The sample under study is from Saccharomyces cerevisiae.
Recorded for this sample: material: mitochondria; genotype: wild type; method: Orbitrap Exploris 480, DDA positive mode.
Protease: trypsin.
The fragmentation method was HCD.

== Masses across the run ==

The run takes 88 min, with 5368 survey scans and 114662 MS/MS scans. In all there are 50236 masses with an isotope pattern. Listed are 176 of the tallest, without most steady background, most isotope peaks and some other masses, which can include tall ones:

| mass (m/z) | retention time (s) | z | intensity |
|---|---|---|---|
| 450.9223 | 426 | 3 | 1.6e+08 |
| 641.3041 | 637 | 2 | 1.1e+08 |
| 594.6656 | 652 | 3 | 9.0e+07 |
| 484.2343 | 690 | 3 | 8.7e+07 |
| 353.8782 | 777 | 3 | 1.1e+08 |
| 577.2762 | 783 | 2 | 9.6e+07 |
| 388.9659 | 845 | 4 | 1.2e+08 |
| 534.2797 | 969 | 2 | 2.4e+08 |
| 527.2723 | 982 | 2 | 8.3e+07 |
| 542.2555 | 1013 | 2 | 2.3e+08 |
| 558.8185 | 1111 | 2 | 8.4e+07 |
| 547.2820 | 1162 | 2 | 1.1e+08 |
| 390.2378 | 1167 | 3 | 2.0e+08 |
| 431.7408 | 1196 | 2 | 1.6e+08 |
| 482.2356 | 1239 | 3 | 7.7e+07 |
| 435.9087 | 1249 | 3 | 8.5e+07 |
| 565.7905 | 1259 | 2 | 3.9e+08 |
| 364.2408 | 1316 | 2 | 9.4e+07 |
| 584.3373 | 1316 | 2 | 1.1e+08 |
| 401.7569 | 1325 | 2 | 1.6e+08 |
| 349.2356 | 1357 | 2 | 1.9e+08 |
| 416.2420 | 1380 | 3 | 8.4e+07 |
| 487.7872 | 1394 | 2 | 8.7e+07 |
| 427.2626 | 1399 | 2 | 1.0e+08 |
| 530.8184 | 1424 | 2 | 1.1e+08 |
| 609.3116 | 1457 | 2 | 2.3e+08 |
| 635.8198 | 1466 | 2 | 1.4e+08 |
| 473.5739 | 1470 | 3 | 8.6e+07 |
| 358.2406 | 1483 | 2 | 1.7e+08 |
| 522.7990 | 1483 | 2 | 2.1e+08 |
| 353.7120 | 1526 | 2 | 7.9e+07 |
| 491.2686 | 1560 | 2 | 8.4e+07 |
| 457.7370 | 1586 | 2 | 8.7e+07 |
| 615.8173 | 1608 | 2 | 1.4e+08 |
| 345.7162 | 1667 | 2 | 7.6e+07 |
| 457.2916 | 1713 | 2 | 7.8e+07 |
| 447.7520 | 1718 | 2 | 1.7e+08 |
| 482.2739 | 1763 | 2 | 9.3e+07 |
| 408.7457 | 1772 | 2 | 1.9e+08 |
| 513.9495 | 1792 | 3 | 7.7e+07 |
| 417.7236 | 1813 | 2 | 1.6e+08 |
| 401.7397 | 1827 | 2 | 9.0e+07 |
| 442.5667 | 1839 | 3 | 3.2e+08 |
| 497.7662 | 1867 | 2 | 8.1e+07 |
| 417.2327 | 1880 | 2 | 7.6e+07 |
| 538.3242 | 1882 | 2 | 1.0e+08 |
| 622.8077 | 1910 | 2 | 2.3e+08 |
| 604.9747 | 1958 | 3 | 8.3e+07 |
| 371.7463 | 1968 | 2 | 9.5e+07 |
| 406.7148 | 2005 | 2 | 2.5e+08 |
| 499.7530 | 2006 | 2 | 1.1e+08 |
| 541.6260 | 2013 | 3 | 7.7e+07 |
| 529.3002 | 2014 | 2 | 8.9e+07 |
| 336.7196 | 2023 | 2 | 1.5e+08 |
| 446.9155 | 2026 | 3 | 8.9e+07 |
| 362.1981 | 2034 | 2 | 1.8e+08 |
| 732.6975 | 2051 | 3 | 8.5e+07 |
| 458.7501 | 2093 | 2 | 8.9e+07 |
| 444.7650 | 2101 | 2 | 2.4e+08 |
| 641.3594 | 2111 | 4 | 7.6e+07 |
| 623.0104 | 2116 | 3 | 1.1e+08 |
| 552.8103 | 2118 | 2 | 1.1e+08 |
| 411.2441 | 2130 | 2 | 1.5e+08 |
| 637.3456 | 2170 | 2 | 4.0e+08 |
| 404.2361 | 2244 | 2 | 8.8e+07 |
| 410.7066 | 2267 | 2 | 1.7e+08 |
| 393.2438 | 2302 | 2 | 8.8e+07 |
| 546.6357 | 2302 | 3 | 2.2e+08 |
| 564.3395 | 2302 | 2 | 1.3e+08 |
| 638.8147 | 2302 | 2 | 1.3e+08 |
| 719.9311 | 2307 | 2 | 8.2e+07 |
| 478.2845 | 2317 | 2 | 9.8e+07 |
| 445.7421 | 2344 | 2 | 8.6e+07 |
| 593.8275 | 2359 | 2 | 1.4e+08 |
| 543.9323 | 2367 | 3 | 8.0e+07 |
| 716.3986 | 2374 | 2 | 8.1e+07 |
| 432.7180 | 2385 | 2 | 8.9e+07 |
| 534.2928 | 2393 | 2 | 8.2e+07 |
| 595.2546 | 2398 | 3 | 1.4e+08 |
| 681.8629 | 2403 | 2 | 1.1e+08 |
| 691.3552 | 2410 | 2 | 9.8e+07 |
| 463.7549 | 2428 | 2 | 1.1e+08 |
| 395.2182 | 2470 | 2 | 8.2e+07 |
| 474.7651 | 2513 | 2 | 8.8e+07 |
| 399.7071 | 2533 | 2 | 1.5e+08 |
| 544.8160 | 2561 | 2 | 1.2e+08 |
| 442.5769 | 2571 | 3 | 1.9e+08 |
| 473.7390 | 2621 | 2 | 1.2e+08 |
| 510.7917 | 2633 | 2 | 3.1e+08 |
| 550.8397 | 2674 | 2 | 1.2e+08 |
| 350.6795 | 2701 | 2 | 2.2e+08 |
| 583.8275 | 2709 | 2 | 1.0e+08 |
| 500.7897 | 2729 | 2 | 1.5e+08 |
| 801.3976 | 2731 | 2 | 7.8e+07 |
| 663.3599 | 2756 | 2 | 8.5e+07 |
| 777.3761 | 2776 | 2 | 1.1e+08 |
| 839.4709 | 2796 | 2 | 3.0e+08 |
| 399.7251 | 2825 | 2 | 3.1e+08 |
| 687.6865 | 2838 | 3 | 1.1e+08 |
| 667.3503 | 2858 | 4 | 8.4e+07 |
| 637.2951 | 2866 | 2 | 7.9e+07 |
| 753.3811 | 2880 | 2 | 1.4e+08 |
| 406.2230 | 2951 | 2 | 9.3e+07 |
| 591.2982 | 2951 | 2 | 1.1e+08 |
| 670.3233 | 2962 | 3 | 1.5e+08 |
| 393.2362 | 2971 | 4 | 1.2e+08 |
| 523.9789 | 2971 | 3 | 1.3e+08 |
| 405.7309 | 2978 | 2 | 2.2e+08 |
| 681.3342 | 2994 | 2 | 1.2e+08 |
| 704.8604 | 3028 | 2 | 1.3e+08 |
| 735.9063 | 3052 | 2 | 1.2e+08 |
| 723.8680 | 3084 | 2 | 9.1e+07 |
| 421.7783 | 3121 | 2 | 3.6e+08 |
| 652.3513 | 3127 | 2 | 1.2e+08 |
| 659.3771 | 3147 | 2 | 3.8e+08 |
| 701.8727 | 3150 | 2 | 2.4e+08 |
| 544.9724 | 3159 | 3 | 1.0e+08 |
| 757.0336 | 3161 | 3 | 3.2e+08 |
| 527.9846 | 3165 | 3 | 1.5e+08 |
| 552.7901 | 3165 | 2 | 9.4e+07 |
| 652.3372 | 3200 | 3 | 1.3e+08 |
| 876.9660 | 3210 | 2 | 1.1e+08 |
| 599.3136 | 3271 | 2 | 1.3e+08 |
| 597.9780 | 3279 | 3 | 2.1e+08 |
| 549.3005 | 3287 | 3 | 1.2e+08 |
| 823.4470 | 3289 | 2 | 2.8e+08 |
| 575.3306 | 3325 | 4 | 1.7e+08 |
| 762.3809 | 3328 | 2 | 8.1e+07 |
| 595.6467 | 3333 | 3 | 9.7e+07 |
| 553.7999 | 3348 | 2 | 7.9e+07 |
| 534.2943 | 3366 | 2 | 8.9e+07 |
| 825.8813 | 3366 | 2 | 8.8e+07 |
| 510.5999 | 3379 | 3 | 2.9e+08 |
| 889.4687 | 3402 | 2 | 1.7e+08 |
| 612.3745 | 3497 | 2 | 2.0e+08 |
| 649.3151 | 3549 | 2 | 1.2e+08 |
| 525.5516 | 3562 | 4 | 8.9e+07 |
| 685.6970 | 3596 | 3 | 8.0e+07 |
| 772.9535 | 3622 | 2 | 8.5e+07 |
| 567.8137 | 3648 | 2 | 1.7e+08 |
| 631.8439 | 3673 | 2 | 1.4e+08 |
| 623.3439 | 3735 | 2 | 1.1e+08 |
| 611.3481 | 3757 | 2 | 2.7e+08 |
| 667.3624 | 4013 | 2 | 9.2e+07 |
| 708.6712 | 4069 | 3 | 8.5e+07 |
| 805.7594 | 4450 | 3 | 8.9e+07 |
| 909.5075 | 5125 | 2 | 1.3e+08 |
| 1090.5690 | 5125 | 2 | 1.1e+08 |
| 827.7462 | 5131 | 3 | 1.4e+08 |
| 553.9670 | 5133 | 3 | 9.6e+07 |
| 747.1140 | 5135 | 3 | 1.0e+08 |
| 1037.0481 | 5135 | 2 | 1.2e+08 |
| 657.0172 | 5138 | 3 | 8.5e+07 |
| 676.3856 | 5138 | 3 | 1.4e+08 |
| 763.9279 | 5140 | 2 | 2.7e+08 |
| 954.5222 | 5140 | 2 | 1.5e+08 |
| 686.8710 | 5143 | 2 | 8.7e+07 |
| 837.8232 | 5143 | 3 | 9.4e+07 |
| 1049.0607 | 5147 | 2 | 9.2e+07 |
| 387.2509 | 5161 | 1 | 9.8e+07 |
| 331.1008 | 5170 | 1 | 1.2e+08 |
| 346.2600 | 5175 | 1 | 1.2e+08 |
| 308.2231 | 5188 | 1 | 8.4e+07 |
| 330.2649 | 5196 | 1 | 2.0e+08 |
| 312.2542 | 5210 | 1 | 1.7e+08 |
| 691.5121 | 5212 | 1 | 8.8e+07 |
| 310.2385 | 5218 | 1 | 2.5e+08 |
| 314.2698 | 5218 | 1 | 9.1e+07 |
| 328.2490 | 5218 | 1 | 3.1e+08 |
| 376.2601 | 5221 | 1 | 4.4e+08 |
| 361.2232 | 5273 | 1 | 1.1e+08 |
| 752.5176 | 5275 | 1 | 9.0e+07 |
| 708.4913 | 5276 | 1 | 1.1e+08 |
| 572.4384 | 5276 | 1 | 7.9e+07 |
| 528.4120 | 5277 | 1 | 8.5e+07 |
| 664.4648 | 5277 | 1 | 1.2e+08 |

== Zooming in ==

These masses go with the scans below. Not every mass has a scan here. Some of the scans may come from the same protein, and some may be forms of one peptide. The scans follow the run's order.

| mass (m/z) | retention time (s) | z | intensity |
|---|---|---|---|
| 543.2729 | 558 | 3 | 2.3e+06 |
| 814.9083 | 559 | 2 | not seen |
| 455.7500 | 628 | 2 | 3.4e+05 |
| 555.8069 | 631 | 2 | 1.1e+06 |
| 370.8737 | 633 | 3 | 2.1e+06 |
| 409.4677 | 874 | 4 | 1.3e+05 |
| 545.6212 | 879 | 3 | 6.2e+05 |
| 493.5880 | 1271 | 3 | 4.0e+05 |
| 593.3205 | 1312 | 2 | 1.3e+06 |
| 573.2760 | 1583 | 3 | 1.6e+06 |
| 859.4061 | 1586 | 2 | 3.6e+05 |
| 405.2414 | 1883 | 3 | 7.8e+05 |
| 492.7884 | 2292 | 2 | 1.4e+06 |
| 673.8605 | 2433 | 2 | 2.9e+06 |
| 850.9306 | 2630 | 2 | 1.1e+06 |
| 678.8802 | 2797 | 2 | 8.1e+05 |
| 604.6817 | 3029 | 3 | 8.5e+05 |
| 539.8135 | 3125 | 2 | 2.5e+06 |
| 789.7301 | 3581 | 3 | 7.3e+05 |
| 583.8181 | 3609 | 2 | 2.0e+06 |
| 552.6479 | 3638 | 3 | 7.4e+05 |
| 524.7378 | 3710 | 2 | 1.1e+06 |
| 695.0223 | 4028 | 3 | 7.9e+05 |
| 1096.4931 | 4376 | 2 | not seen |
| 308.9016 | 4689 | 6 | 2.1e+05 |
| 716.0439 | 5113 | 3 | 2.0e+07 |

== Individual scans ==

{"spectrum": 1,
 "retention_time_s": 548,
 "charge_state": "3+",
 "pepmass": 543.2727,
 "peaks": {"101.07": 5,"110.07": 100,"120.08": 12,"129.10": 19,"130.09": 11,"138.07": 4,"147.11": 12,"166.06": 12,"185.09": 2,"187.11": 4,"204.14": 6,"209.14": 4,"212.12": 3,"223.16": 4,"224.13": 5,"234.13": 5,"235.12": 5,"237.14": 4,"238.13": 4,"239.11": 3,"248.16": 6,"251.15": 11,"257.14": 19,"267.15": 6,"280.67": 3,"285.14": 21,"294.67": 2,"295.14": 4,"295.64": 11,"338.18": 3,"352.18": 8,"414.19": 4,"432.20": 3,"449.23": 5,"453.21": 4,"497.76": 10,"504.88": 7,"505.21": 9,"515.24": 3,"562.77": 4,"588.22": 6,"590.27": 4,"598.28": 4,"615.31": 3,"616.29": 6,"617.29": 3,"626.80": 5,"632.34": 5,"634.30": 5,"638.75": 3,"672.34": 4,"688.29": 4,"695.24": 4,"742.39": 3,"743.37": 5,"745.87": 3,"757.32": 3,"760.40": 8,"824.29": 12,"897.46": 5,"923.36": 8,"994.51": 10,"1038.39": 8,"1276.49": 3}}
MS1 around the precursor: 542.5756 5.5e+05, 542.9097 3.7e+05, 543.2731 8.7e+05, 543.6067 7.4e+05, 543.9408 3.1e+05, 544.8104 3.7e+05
Assigned peaks: 147.11 is y1 | 248.16 is y2 | 632.34 is y5 | 760.40 is y6 | 897.46 is y7 | 449.23 is y7(2+) | 994.51 is y8 | 497.76 is y8(2+) | 672.34 is y11(2+) | 745.87 is y12(2+) | 285.14 is b2 | 432.20 is b3 | 634.30 is b5 | 562.77 is b9(2+) | 626.80 is b10(2+) | 129.10 is y1-H2O | 130.09 is y1-NH3 | 615.31 is y5-NH3 | 742.39 is y6-H2O | 743.37 is y6-NH3 | 414.19 is b3-H2O | 515.24 is b4-H2O | 616.29 is b5-H2O | 257.14 is a2 | 235.12 is internal-PH | 101.07 is immonium Q | 110.07 is immonium H | 120.08 is immonium F
Likeliest peptide: HFFTTPHQQQQTK [0.99]
From: Altered inheritance of mitochondria protein 39, mitochondrial (AIM39, Q08223)

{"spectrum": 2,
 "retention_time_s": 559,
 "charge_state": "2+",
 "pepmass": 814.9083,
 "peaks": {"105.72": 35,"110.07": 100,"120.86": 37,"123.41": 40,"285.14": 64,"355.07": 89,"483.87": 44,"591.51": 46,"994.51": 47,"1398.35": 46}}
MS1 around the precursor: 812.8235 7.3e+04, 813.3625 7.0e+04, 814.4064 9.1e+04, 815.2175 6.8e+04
Assigned peaks: 994.51 is y8 | 285.14 is b2 | 110.07 is immonium H
Likeliest peptide: HFFTTPHQQQQTK as its M+1 isotope [0.60]; else other [0.40]
From: Altered inheritance of mitochondria protein 39, mitochondrial (AIM39, Q08223), if the peptide is right

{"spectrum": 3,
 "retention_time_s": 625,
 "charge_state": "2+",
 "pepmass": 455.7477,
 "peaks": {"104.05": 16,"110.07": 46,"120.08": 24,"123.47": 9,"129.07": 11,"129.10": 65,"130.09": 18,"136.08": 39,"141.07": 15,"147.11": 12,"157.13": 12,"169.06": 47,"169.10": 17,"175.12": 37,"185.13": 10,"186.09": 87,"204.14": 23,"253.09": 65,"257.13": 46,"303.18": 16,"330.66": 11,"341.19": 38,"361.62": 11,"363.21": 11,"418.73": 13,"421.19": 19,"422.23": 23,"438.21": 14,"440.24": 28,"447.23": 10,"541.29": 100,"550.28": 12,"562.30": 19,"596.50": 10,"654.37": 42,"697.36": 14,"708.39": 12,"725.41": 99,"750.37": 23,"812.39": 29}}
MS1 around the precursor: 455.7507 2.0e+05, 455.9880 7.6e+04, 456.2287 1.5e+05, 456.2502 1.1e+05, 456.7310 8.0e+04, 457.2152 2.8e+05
Assigned peaks: 175.12 is y1 | 303.18 is y2 | 440.24 is y3 | 541.29 is y4 | 654.37 is y5 | 725.41 is y6 | 363.21 is y6(2+) | 186.09 is b2 | 257.13 is b3 | 422.23 is y3-H2O | 418.73 is y7-NH3(2+) | 169.06 is b2-NH3 | 447.23 is precursor-NH3(2+) | 157.13 is internal-AI-CO | 185.13 is internal-AI | 110.07 is immonium H
Likeliest peptide: GQAITHQR [0.99]
From: Altered inheritance of mitochondria protein 39, mitochondrial (AIM39, Q08223)

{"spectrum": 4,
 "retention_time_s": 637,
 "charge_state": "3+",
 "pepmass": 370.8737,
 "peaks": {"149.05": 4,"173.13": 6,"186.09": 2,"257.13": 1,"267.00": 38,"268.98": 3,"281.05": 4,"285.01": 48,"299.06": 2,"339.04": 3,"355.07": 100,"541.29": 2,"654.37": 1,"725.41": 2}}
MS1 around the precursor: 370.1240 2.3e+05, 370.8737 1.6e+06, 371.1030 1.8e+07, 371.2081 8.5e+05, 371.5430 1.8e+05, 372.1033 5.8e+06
Compared with scan 3, this peptide measures about 200.12 Da heavier. Shared peaks include that scan's y4, y5 and y6.
Assigned peaks: 541.29 is y4 | 654.37 is y5 | 725.41 is y6 | 173.13 is a2
Likeliest peptide: SIGQAITHQR [0.90]
From: Altered inheritance of mitochondria protein 39, mitochondrial (AIM39, Q08223)

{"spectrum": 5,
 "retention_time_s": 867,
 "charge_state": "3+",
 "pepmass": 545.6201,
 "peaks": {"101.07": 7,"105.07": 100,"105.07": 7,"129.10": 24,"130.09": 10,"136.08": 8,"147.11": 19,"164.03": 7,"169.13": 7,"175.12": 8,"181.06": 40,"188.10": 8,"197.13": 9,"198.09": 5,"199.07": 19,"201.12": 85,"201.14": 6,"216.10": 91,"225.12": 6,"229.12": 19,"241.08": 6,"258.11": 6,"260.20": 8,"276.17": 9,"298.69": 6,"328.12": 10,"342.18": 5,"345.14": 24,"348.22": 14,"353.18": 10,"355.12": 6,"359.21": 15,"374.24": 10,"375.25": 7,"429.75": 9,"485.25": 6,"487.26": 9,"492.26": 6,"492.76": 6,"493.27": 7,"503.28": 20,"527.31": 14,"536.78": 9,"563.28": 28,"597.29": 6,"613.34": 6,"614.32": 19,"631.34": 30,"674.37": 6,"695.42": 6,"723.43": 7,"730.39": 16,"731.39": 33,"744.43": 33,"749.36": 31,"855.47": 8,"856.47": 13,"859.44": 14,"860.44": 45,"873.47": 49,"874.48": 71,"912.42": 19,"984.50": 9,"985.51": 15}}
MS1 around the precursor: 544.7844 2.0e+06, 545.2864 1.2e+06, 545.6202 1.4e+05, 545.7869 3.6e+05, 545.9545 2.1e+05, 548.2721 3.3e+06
Assigned peaks: 175.12 is y1 | 276.17 is y2 | 563.28 is y5 | 749.36 is y6 | 912.42 is y7 | 527.31 is b4 | 723.43 is b6 | 536.78 is b8(2+) | 101.07 is immonium Q | 136.08 is immonium Y
Likeliest peptide: RQNKPVYWGTETR [0.90]
From: Isoleucine--tRNA ligase, mitochondrial (ISM1, P48526)
Likely co-fragmented peptide: SQELQENIK, charge 2, m/z 544.79; its peaks: 147.11 is y1 | 216.10 is b2 | 260.20 is y2 | 345.14 is b3 | 374.24 is y3 | 503.28 is y4 | 744.43 is y6 | 873.47 is y7

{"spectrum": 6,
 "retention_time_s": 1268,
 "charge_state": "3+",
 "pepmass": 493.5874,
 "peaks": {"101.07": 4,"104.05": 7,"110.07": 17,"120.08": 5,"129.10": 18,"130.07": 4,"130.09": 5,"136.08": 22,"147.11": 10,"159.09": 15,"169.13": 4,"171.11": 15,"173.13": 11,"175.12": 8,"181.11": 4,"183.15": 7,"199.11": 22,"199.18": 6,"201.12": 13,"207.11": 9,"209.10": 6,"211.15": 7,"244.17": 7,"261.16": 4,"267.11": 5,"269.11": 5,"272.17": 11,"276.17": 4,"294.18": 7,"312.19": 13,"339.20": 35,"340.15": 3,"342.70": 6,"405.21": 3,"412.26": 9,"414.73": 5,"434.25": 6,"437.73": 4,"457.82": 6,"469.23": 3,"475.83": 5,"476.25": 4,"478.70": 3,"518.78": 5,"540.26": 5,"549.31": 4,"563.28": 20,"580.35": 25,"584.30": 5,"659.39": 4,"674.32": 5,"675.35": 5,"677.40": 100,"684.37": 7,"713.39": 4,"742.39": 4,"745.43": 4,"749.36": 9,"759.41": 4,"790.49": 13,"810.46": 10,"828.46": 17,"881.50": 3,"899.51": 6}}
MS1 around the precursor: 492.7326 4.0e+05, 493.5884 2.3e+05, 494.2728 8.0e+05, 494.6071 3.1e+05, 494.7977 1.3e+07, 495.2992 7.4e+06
Compared with scan 5, the neutral mass is about 156.10 Da lighter. Recurring here: that scan's y1, y2, y5 and y6.
Assigned peaks: 175.12 is y1 | 276.17 is y2 | 405.21 is y3 | 563.28 is y5 | 749.36 is y6 | 101.07 is a1 | 136.08 is immonium Y | 159.09 is immonium W
Likeliest peptide: QNKPVYWGTETR [0.90]
From: Isoleucine--tRNA ligase, mitochondrial (ISM1, P48526)

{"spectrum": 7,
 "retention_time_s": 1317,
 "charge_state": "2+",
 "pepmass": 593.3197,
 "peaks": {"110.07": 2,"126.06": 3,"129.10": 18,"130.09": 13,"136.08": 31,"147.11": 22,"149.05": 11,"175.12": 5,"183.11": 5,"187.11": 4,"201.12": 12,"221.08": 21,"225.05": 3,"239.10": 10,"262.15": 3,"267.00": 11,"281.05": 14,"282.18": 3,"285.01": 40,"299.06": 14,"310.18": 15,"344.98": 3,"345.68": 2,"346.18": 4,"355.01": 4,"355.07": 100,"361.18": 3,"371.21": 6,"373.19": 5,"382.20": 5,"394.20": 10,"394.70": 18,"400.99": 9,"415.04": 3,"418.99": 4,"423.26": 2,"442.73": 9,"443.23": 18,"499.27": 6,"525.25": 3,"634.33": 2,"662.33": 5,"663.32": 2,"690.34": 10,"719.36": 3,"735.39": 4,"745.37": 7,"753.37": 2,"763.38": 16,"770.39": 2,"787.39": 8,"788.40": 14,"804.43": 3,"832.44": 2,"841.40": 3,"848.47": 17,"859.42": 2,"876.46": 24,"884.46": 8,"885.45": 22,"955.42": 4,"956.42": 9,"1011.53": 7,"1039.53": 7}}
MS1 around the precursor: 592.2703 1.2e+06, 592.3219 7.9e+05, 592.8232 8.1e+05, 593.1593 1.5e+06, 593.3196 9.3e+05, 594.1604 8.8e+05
Assigned peaks: 147.11 is y1 | 310.18 is y2 | 423.26 is y3 | 371.21 is b3 | 499.27 is b4 | 662.33 is b5 | 763.38 is b6 | 382.20 is b6(2+) | 876.46 is b7 | 1039.53 is b8 | 129.10 is y1-H2O | 130.09 is y1-NH3 | 1011.53 is y8-H2O | 745.37 is b6-H2O | 373.19 is b6-H2O(2+) | 634.33 is a5 | 735.39 is a6 | 848.47 is a7 | 136.08 is immonium Y
Likeliest peptide: RVDQYTLYK [0.99]
From: Isoleucine--tRNA ligase, mitochondrial (ISM1, P48526)

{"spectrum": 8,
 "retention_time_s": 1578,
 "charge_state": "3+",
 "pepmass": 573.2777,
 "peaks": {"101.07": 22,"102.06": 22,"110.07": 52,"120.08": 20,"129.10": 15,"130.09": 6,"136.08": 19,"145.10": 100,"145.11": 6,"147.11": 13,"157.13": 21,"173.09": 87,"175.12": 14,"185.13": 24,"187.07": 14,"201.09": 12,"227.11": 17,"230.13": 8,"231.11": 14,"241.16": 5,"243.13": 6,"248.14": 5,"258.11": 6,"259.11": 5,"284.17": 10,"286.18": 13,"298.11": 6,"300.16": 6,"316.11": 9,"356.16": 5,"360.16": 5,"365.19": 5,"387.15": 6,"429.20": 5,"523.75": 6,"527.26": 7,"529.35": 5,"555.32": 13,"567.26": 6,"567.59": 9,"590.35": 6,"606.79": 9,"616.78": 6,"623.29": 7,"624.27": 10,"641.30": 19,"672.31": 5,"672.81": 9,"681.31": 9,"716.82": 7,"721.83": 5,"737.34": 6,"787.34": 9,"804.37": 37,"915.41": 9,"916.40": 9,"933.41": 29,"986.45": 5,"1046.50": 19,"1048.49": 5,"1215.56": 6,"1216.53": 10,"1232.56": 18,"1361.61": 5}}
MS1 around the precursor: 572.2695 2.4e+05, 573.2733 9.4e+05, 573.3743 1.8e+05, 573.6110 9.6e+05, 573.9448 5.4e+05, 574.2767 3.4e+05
Assigned peaks: 147.11 is y1 | 284.17 is y2 | 527.26 is y4 | 641.30 is y5 | 804.37 is y6 | 933.41 is y7 | 1046.50 is y8 | 523.75 is y8(2+) | 1232.56 is y10 | 616.78 is y10(2+) | 1361.61 is y11 | 681.31 is y11(2+) | 716.82 is y12(2+) | 173.09 is b2 | 286.18 is b3 | 672.31 is b7 | 129.10 is y1-H2O | 130.09 is y1-NH3 | 623.29 is y5-H2O | 624.27 is y5-NH3 | 787.34 is y6-NH3 | 915.41 is y7-H2O | 145.10 is a2 | 567.59 is precursor-NH3(3+) | 157.13 is internal-AL-CO | 185.13 is internal-AL | 187.07 is internal-EG | 201.09 is internal-AE | 243.13 is internal-EL | 258.11 is internal-AEG | 298.11 is internal-EGE-H2O | 300.16 is internal-GEL | 316.11 is internal-EGE | 387.15 is internal-AEGE | 429.20 is internal-EGEL | 102.06 is immonium E | 110.07 is immonium H | 136.08 is immonium Y
Likeliest peptide: TALAEGELEYNENHK [0.99]
From: Isoleucine--tRNA ligase, mitochondrial (ISM1, P48526)

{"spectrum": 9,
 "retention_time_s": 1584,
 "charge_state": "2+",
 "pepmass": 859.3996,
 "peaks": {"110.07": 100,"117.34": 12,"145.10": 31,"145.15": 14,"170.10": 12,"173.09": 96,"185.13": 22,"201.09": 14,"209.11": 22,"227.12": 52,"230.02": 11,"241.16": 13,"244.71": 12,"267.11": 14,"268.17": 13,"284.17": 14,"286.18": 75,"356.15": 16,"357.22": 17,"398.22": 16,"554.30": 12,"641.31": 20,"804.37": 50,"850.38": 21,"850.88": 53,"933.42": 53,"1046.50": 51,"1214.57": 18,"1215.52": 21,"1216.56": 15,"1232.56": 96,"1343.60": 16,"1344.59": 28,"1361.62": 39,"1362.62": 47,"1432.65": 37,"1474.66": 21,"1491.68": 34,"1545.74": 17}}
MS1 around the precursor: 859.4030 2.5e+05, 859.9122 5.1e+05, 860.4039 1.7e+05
The same neutral mass as scan 8, at another charge and at about the same time. Shared peaks include scan 8's b3, y2, y5, y6, y7, y8, y10 and y11.
Assigned peaks: 284.17 is y2 | 398.22 is y3 | 641.31 is y5 | 804.37 is y6 | 933.42 is y7 | 1046.50 is y8 | 1232.56 is y10 | 1361.62 is y11 | 1432.65 is y12 | 1545.74 is y13 | 173.09 is b2 | 286.18 is b3 | 357.22 is b4 | 1214.57 is y10-H2O | 1215.52 is y10-NH3 | 1343.60 is y11-H2O | 1344.59 is y11-NH3 | 268.17 is b3-H2O | 145.10 is a2 | 185.13 is internal-AL | 201.09 is internal-AE | 110.07 is immonium H | 1362.62 is y11 isotope
Likeliest peptide: TALAEGELEYNENHK [0.90]
From: Isoleucine--tRNA ligase, mitochondrial (ISM1, P48526)

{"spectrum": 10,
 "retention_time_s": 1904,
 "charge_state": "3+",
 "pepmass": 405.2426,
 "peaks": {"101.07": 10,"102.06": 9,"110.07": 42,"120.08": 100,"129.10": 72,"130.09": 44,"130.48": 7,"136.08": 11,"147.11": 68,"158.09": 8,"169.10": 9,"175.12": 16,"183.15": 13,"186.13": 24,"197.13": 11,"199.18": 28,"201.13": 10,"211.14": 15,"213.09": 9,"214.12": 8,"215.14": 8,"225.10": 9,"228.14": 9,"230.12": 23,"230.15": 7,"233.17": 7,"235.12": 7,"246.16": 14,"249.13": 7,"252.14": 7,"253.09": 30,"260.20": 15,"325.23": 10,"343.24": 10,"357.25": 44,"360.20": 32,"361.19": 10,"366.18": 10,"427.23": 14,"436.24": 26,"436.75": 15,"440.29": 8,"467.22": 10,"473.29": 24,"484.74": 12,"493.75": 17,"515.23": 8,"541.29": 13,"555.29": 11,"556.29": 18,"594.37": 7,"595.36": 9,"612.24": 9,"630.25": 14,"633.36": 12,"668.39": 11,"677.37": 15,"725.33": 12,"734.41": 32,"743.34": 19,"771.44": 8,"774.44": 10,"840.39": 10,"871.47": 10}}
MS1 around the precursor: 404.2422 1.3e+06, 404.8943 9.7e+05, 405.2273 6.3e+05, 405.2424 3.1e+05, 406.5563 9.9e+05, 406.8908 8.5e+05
Assigned peaks: 175.12 is y1 | 246.16 is y2 | 360.20 is y3 | 473.29 is y4 | 677.37 is y6 | 774.44 is y7 | 436.24 is y8(2+) | 230.15 is b2 | 343.24 is b3 | 440.29 is b4 | 594.37 is b6 | 158.09 is y1-NH3 | 325.23 is b3-H2O | 252.14 is internal-PPG | 120.08 is immonium F
Likeliest peptide: TKLPPGFINAR [0.99]
From: Small ribosomal subunit protein uS14m (MRP2, P10663)

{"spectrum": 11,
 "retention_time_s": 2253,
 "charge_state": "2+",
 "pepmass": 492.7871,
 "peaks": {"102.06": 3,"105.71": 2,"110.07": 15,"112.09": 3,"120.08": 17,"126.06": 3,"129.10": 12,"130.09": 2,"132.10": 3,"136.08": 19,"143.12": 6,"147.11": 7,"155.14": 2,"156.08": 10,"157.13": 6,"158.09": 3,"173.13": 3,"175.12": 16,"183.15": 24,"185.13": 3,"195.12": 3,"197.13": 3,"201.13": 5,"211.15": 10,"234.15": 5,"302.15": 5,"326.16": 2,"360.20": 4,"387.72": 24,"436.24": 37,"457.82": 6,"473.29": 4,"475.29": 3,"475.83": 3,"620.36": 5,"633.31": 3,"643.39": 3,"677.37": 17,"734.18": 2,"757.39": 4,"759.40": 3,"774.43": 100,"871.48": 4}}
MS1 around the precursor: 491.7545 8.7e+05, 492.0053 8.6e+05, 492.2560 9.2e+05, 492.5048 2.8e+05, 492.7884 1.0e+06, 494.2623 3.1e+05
Compared with scan 10, this peptide measures about 229.15 Da lighter. The peaks in common include scan 10's y1, y3, y4, y6, y7 and y8(2+). Shifted by that mass: that scan's b4 to 211.15 (b2 here).
Assigned peaks: 175.12 is y1 | 360.20 is y3 | 473.29 is y4 | 620.36 is y5 | 677.37 is y6 | 774.43 is y7 | 387.72 is y7(2+) | 871.48 is y8 | 436.24 is y8(2+) | 211.15 is b2 | 158.09 is y1-NH3 | 757.39 is y7-NH3 | 183.15 is a2 | 302.15 is internal-PGF | 112.09 is immonium R-NH3 | 120.08 is immonium F
Likeliest peptide: LPPGFINAR [0.99]
From: Small ribosomal subunit protein uS14m (MRP2, P10663)

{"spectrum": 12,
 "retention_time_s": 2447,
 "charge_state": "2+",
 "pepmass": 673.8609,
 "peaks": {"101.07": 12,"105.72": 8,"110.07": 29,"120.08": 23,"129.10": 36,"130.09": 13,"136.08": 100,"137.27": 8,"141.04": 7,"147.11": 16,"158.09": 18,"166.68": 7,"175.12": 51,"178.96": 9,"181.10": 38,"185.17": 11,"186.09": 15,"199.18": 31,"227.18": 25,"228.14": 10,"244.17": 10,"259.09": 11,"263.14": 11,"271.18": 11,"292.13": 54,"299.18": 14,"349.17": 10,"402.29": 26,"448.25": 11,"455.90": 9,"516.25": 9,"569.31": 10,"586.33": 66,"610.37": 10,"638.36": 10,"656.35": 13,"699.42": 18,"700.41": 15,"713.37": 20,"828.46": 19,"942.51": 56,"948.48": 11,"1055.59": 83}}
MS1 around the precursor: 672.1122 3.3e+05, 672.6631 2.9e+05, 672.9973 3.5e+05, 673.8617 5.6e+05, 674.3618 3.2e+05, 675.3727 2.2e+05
Assigned peaks: 175.12 is y1 | 586.33 is y5 | 699.42 is y6 | 828.46 is y7 | 942.51 is y8 | 1055.59 is y9 | 292.13 is b2 | 158.09 is y1-NH3 | 569.31 is y5-NH3 | 228.14 is internal-LN | 101.07 is immonium Q | 136.08 is immonium Y
Likeliest peptide: YQLNELPQSVR [0.99]
From: Isoleucine--tRNA ligase, mitochondrial (ISM1, P48526)

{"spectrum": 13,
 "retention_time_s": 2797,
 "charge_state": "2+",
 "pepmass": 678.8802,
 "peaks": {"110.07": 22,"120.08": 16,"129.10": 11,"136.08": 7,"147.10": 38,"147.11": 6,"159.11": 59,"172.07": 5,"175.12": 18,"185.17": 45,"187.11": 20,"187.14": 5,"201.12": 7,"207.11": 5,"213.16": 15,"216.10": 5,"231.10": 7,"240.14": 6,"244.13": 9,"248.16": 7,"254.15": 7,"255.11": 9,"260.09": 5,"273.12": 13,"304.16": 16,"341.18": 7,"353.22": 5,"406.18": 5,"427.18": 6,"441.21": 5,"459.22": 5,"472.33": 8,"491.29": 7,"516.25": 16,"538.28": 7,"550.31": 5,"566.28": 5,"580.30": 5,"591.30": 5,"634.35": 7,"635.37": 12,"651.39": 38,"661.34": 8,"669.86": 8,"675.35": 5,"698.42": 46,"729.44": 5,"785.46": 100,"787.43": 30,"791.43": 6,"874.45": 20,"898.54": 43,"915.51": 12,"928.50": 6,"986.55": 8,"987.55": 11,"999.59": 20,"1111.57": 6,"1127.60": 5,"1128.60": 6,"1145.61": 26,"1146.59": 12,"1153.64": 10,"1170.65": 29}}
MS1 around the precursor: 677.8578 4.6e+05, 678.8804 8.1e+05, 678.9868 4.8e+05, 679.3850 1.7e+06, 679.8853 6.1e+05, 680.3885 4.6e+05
Assigned peaks: 175.12 is y1 | 472.33 is y4 | 698.42 is y6 | 785.46 is y7 | 898.54 is y8 | 999.59 is y9 | 1170.65 is y11 | 187.11 is b2 | 244.13 is b3 | 459.22 is b5 | 491.29 is y9-H2O(2+) | 159.11 is a2 | 172.07 is internal-GN | 201.12 is internal-IS | 216.10 is internal-NT | 255.11 is internal-GNT-H2O | 273.12 is internal-GNT
Likeliest peptide: SVGNTISPEAIIR [0.99]
From: Isoleucine--tRNA ligase, mitochondrial (ISM1, P48526)

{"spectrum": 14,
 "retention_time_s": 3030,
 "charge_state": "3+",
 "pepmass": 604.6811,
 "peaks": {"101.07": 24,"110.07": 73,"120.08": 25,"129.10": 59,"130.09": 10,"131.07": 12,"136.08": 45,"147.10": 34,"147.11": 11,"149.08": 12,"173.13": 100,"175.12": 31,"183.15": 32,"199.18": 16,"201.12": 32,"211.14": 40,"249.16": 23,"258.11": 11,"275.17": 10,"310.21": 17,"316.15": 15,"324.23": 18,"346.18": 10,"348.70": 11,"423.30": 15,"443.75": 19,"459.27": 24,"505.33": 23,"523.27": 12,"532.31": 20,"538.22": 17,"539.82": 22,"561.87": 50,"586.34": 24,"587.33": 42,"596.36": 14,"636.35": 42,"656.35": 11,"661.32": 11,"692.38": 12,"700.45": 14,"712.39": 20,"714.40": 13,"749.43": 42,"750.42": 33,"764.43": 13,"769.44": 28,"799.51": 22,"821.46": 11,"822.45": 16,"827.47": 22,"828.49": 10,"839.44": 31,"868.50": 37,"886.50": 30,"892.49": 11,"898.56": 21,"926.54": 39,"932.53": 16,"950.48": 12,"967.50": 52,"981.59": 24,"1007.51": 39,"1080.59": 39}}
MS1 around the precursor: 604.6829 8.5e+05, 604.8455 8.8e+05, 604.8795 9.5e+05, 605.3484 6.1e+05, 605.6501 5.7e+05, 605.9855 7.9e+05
Assigned peaks: 175.12 is y1 | 523.27 is y4 | 636.35 is y5 | 749.43 is y6 | 886.50 is y7 | 443.75 is y7(2+) | 764.43 is y13(2+) | 714.40 is b6 | 827.47 is b7 | 926.54 is b8 | 532.31 is b9(2+) | 348.70 is b6-H2O(2+) | 101.07 is immonium Q | 110.07 is immonium H | 136.08 is immonium Y
Likeliest peptide: RQVQTTLVHILNAYR [0.99]
From: Isoleucine--tRNA ligase, mitochondrial (ISM1, P48526)

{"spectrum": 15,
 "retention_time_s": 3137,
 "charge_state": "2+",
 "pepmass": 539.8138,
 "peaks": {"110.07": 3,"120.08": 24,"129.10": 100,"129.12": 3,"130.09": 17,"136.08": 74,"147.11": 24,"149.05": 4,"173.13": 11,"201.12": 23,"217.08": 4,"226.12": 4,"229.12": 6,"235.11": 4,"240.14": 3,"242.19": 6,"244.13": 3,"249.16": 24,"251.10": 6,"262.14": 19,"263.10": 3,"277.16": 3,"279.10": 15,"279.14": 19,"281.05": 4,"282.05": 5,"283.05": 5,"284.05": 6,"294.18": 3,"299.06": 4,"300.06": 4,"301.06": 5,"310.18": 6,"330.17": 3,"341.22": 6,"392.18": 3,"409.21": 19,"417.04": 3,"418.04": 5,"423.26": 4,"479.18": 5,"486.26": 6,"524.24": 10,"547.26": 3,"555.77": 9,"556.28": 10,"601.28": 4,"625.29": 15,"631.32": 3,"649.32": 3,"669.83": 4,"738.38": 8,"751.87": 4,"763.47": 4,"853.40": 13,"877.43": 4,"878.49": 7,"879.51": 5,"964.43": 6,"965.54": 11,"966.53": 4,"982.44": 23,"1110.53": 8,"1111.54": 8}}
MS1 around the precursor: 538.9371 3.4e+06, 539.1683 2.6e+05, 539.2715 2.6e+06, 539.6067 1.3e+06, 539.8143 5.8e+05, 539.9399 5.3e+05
Assigned peaks: 147.11 is y1 | 310.18 is y2 | 423.26 is y3 | 763.47 is y6 | 878.49 is y7 | 965.54 is y8 | 201.12 is b2 | 129.10 is y1-H2O | 130.09 is y1-NH3 | 173.13 is a2 | 341.22 is internal-LNL | 136.08 is immonium Y
Likeliest peptide: LSDLNLLYK [0.99]
From: Isoleucine--tRNA ligase, mitochondrial (ISM1, P48526)
Likely co-fragmented peptide: IYDLKEDITDFDK, charge 3, m/z 538.94; its peaks: 262.14 is y2 | 277.16 is b2 | 392.18 is b3 | 409.21 is y3 | 524.24 is y4 | 625.29 is y5 | 853.40 is y7 | 877.43 is b7 | 982.44 is y8 | 1110.53 is y9

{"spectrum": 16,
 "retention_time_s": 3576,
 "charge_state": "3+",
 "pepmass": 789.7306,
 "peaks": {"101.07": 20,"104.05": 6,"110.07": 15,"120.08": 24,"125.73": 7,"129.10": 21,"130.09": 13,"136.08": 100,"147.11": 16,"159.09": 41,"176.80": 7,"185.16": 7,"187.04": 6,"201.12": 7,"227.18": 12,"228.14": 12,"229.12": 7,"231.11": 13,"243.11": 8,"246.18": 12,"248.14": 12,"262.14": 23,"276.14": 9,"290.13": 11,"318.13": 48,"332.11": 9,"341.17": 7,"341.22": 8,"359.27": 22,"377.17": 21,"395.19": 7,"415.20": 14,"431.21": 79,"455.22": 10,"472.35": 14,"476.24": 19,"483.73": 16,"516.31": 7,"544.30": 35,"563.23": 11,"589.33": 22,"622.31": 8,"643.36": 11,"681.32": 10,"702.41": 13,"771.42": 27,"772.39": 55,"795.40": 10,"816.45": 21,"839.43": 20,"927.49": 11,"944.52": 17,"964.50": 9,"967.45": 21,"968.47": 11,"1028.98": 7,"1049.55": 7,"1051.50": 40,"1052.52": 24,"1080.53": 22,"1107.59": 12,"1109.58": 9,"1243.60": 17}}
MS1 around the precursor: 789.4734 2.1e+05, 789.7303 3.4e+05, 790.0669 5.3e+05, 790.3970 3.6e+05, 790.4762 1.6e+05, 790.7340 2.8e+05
Assigned peaks: 147.11 is y1 | 262.14 is y2 | 377.17 is y3 | 476.24 is y4 | 589.33 is y5 | 702.41 is y6 | 816.45 is y7 | 944.52 is y8 | 1107.59 is y9 | 276.14 is b2 | 129.10 is y1-H2O | 130.09 is y1-NH3 | 927.49 is y8-NH3 | 681.32 is b6-H2O | 341.17 is b6-H2O(2+) | 455.22 is b8-H2O(2+) | 967.45 is b9-NH3 | 483.73 is b9-H2O(2+) | 1080.53 is b10-NH3 | 1243.60 is b11-NH3 | 622.31 is b11-NH3(2+) | 101.07 is a1 | 248.14 is a2 | 341.22 is internal-NLL | 110.07 is immonium H | 120.08 is immonium F | 136.08 is immonium Y
Likeliest peptide: QFQGTHLN(+0.98)GLYYQNLLVDDK [0.90]
From: Isoleucine--tRNA ligase, mitochondrial (ISM1, P48526)

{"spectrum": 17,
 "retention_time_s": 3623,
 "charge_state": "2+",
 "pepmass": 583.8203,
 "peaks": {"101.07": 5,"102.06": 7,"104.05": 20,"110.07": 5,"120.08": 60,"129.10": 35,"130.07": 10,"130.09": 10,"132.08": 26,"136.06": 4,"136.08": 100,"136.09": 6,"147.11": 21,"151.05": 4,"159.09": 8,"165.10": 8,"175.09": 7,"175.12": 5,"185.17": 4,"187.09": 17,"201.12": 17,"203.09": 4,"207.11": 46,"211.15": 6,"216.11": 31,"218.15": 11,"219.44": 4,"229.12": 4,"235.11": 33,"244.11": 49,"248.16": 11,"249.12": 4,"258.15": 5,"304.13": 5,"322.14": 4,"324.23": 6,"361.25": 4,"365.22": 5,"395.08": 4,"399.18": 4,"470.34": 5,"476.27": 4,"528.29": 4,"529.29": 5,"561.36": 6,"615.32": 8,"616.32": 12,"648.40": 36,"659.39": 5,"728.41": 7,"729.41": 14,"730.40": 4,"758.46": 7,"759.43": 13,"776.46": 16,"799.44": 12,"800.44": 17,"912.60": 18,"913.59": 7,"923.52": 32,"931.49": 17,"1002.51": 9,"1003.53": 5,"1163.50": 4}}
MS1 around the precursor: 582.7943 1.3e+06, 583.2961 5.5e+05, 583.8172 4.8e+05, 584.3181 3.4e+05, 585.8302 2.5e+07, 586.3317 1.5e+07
Assigned peaks: 147.11 is y1 | 248.16 is y2 | 361.25 is y3 | 561.36 is y5 | 648.40 is y6 | 776.46 is y7 | 923.52 is y8 | 244.11 is b2 | 129.10 is y1-H2O | 130.09 is y1-NH3 | 759.43 is y7-NH3 | 1002.51 is b9-H2O | 216.11 is a2 | 101.07 is immonium Q | 120.08 is immonium F | 159.09 is immonium W
Likeliest peptide: GWFQSSLLTK [0.90]
From: Isoleucine--tRNA ligase, mitochondrial (ISM1, P48526)

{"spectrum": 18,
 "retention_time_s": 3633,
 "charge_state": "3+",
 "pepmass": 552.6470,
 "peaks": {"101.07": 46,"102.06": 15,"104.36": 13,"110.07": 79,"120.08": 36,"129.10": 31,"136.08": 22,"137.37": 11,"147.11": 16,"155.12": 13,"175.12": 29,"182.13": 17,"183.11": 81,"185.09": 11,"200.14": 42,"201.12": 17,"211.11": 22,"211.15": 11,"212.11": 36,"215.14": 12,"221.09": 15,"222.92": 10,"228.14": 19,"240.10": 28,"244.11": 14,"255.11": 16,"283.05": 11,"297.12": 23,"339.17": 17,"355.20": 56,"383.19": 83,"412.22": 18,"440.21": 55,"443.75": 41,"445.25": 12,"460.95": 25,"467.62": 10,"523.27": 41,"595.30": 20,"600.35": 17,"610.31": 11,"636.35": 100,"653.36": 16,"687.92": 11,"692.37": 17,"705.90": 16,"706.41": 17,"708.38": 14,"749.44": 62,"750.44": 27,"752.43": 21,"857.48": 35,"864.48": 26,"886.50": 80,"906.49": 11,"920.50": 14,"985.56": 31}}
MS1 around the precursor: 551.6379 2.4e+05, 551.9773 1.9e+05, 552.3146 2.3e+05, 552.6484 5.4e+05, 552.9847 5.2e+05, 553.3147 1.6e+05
Compared with scan 14, this peptide measures about 156.10 Da lighter. The peaks in common include that scan's y1, y4, y5, y6, y7 and y7(2+).
Assigned peaks: 175.12 is y1 | 523.27 is y4 | 636.35 is y5 | 749.44 is y6 | 886.50 is y7 | 443.75 is y7(2+) | 985.56 is y8 | 600.35 is y10(2+) | 228.14 is b2 | 705.90 is y12-H2O(2+) | 211.11 is b2-NH3 | 339.17 is b3-NH3 | 440.21 is b4-NH3 | 653.36 is b6-H2O | 752.43 is b7-H2O | 445.25 is b8-H2O(2+) | 101.07 is a1 | 200.14 is a2 | 110.07 is immonium H | 136.08 is immonium Y
Likeliest peptide: QVQTTLVHILNAYR [0.99]
From: Isoleucine--tRNA ligase, mitochondrial (ISM1, P48526)

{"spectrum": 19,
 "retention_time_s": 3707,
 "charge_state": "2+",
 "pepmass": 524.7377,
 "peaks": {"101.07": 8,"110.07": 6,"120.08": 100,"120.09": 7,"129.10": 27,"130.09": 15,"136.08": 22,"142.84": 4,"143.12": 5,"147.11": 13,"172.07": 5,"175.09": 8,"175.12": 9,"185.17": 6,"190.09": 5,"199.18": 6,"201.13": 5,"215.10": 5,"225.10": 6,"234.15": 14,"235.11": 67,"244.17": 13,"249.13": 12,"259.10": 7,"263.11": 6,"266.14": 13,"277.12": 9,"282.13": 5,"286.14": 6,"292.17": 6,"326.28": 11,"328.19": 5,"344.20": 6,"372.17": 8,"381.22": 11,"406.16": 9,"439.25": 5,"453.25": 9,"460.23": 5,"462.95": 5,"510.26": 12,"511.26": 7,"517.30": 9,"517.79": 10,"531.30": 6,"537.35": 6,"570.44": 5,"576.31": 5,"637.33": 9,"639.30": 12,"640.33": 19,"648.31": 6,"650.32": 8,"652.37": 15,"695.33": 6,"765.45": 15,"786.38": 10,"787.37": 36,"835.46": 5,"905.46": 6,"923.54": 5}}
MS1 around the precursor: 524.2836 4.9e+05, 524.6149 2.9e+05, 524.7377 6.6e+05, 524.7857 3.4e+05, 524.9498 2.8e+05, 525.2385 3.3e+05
Assigned peaks: 147.11 is y1 | 234.15 is y2 | 381.22 is y3 | 510.26 is y4 | 639.30 is y5 | 786.38 is y6 | 263.11 is b2 | 129.10 is y1-H2O | 130.09 is y1-NH3 | 235.11 is a2 | 406.16 is internal-FEE | 120.08 is immonium F
Likeliest peptide: DFFEEFSK [0.99]
From: Isoleucine--tRNA ligase, mitochondrial (ISM1, P48526)

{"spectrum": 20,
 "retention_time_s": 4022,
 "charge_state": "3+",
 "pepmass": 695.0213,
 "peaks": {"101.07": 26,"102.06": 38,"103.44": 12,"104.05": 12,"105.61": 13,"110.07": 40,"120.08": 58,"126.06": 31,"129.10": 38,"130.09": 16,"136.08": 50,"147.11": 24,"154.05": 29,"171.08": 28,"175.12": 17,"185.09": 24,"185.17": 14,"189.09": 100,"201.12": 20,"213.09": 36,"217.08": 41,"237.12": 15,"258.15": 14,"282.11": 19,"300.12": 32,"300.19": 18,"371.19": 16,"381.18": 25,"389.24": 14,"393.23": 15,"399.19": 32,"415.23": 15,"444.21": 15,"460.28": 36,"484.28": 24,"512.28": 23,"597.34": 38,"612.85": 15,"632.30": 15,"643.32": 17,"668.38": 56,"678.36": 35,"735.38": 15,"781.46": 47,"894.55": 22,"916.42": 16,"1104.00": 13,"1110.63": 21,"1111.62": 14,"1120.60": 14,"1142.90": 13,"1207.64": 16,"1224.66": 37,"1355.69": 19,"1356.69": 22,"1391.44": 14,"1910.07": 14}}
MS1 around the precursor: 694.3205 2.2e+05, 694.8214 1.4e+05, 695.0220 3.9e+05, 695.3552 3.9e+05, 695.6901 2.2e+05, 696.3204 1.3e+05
Assigned peaks: 147.11 is y1 | 389.24 is y3 | 460.28 is y4 | 597.34 is y5 | 668.38 is y6 | 781.46 is y7 | 894.55 is y8 | 1110.63 is y10 | 1224.66 is y11 | 612.85 is y11(2+) | 1355.69 is y12 | 678.36 is y12(2+) | 217.08 is b2 | 129.10 is y1-H2O | 130.09 is y1-NH3 | 258.15 is y2-H2O | 1207.64 is y11-NH3 | 189.09 is a2 | 185.09 is internal-PD-CO | 213.09 is internal-PD | 282.11 is internal-PDS-H2O | 300.12 is internal-PDS | 300.19 is internal-SVL | 393.23 is internal-LAHA | 444.21 is internal-NSEI | 512.28 is internal-PDSVL | 643.32 is internal-PDSVLM | 102.06 is immonium E | 104.05 is immonium M | 110.07 is immonium H | 1356.69 is y12 isotope
Likeliest peptide: SEPDSVLMNSEILAHAIEK [0.99]
From: Isoleucine--tRNA ligase, mitochondrial (ISM1, P48526)

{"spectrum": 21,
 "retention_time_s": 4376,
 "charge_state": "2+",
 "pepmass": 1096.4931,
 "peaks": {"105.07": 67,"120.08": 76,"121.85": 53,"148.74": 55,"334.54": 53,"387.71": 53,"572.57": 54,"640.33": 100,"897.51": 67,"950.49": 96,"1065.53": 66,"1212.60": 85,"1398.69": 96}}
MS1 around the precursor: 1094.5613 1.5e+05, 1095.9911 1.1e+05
Assigned peaks: 950.49 is y9 | 1065.53 is y10 | 1212.60 is y11 | 1398.69 is y12 | 120.08 is immonium F
Likeliest peptide: SQDTM(+15.99)DVWFDSGSSWSVIK as its M+1 isotope [0.60]; else other [0.40]
From: Isoleucine--tRNA ligase, mitochondrial (ISM1, P48526), if the peptide is right

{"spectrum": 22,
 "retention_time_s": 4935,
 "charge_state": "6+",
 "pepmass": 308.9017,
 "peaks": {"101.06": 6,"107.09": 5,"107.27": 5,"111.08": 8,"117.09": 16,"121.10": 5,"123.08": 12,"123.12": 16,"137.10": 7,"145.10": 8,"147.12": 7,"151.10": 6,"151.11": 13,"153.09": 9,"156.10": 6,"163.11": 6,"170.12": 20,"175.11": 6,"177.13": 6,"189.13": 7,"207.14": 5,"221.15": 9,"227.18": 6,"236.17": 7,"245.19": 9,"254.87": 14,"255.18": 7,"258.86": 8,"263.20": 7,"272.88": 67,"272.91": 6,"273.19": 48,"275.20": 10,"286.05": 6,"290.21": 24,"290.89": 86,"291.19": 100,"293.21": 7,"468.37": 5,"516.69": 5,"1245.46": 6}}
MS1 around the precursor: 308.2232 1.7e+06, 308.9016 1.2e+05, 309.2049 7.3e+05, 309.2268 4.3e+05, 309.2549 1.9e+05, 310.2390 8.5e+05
Assigned peaks: none made
Likeliest peptide: no reliable match

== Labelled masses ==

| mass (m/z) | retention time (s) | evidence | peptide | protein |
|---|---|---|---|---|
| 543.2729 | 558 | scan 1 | HFFTTPHQQQQTK | AIM39 |
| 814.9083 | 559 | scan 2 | HFFTTPHQQQQTK as its M+1 isotope (uncertain) | AIM39, if the peptide is right |
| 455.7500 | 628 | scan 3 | GQAITHQR | AIM39 |
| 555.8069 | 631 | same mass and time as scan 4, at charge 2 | SIGQAITHQR | AIM39 |
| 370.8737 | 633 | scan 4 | SIGQAITHQR | AIM39 |
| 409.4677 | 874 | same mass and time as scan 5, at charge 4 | RQNKPVYWGTETR | ISM1 |
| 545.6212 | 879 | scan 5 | RQNKPVYWGTETR | ISM1 |
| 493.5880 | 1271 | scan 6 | QNKPVYWGTETR | ISM1 |
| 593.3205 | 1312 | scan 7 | RVDQYTLYK | ISM1 |
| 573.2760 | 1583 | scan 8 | TALAEGELEYNENHK | ISM1 |
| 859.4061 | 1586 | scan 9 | TALAEGELEYNENHK | ISM1 |
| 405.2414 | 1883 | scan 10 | TKLPPGFINAR | MRP2 |
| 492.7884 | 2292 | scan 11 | LPPGFINAR | MRP2 |
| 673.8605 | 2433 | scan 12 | YQLNELPQSVR | ISM1 |
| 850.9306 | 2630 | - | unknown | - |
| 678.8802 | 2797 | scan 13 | SVGNTISPEAIIR | ISM1 |
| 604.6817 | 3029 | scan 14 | RQVQTTLVHILNAYR | ISM1 |
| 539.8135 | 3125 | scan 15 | LSDLNLLYK | ISM1 |
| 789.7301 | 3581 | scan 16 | QFQGTHLN(+0.98)GLYYQNLLVDDK | ISM1 |
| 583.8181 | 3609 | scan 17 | GWFQSSLLTK | ISM1 |
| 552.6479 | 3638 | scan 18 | QVQTTLVHILNAYR | ISM1 |
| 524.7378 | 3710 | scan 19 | DFFEEFSK | ISM1 |
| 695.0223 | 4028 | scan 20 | SEPDSVLMNSEILAHAIEK | ISM1 |
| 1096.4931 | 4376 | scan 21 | SQDTM(+15.99)DVWFDSGSSWSVIK as its M+1 isotope (uncertain) | ISM1, if the peptide is right |
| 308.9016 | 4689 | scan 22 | unknown | - |
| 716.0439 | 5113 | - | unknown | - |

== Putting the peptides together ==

- Scans 1, 3 and 4: 3 peptides of Altered inheritance of mitochondria protein 39, mitochondrial (AIM39, Q08223). These scans cover residues 110-122 and 141-150 of its 395 residues. Scan 2 may belong here too.
- Scans 5, 6, 7, 8, 9, 12, 13, 14, 15, 16, 17, 18, 19 and 20: 13 peptides of Isoleucine--tRNA ligase, mitochondrial (ISM1, P48526). These scans cover residues 64-71, 217-244, 332-351, 402-412, 440-448, 532-550, 632-641, 672-684, 756-764 and 819-833 of its 1002 residues. Scan 21 may belong here too.
- Scans 10 and 11: 2 peptides of Small ribosomal subunit protein uS14m (MRP2, P10663). These scans cover residues 10-20 of its 115 residues.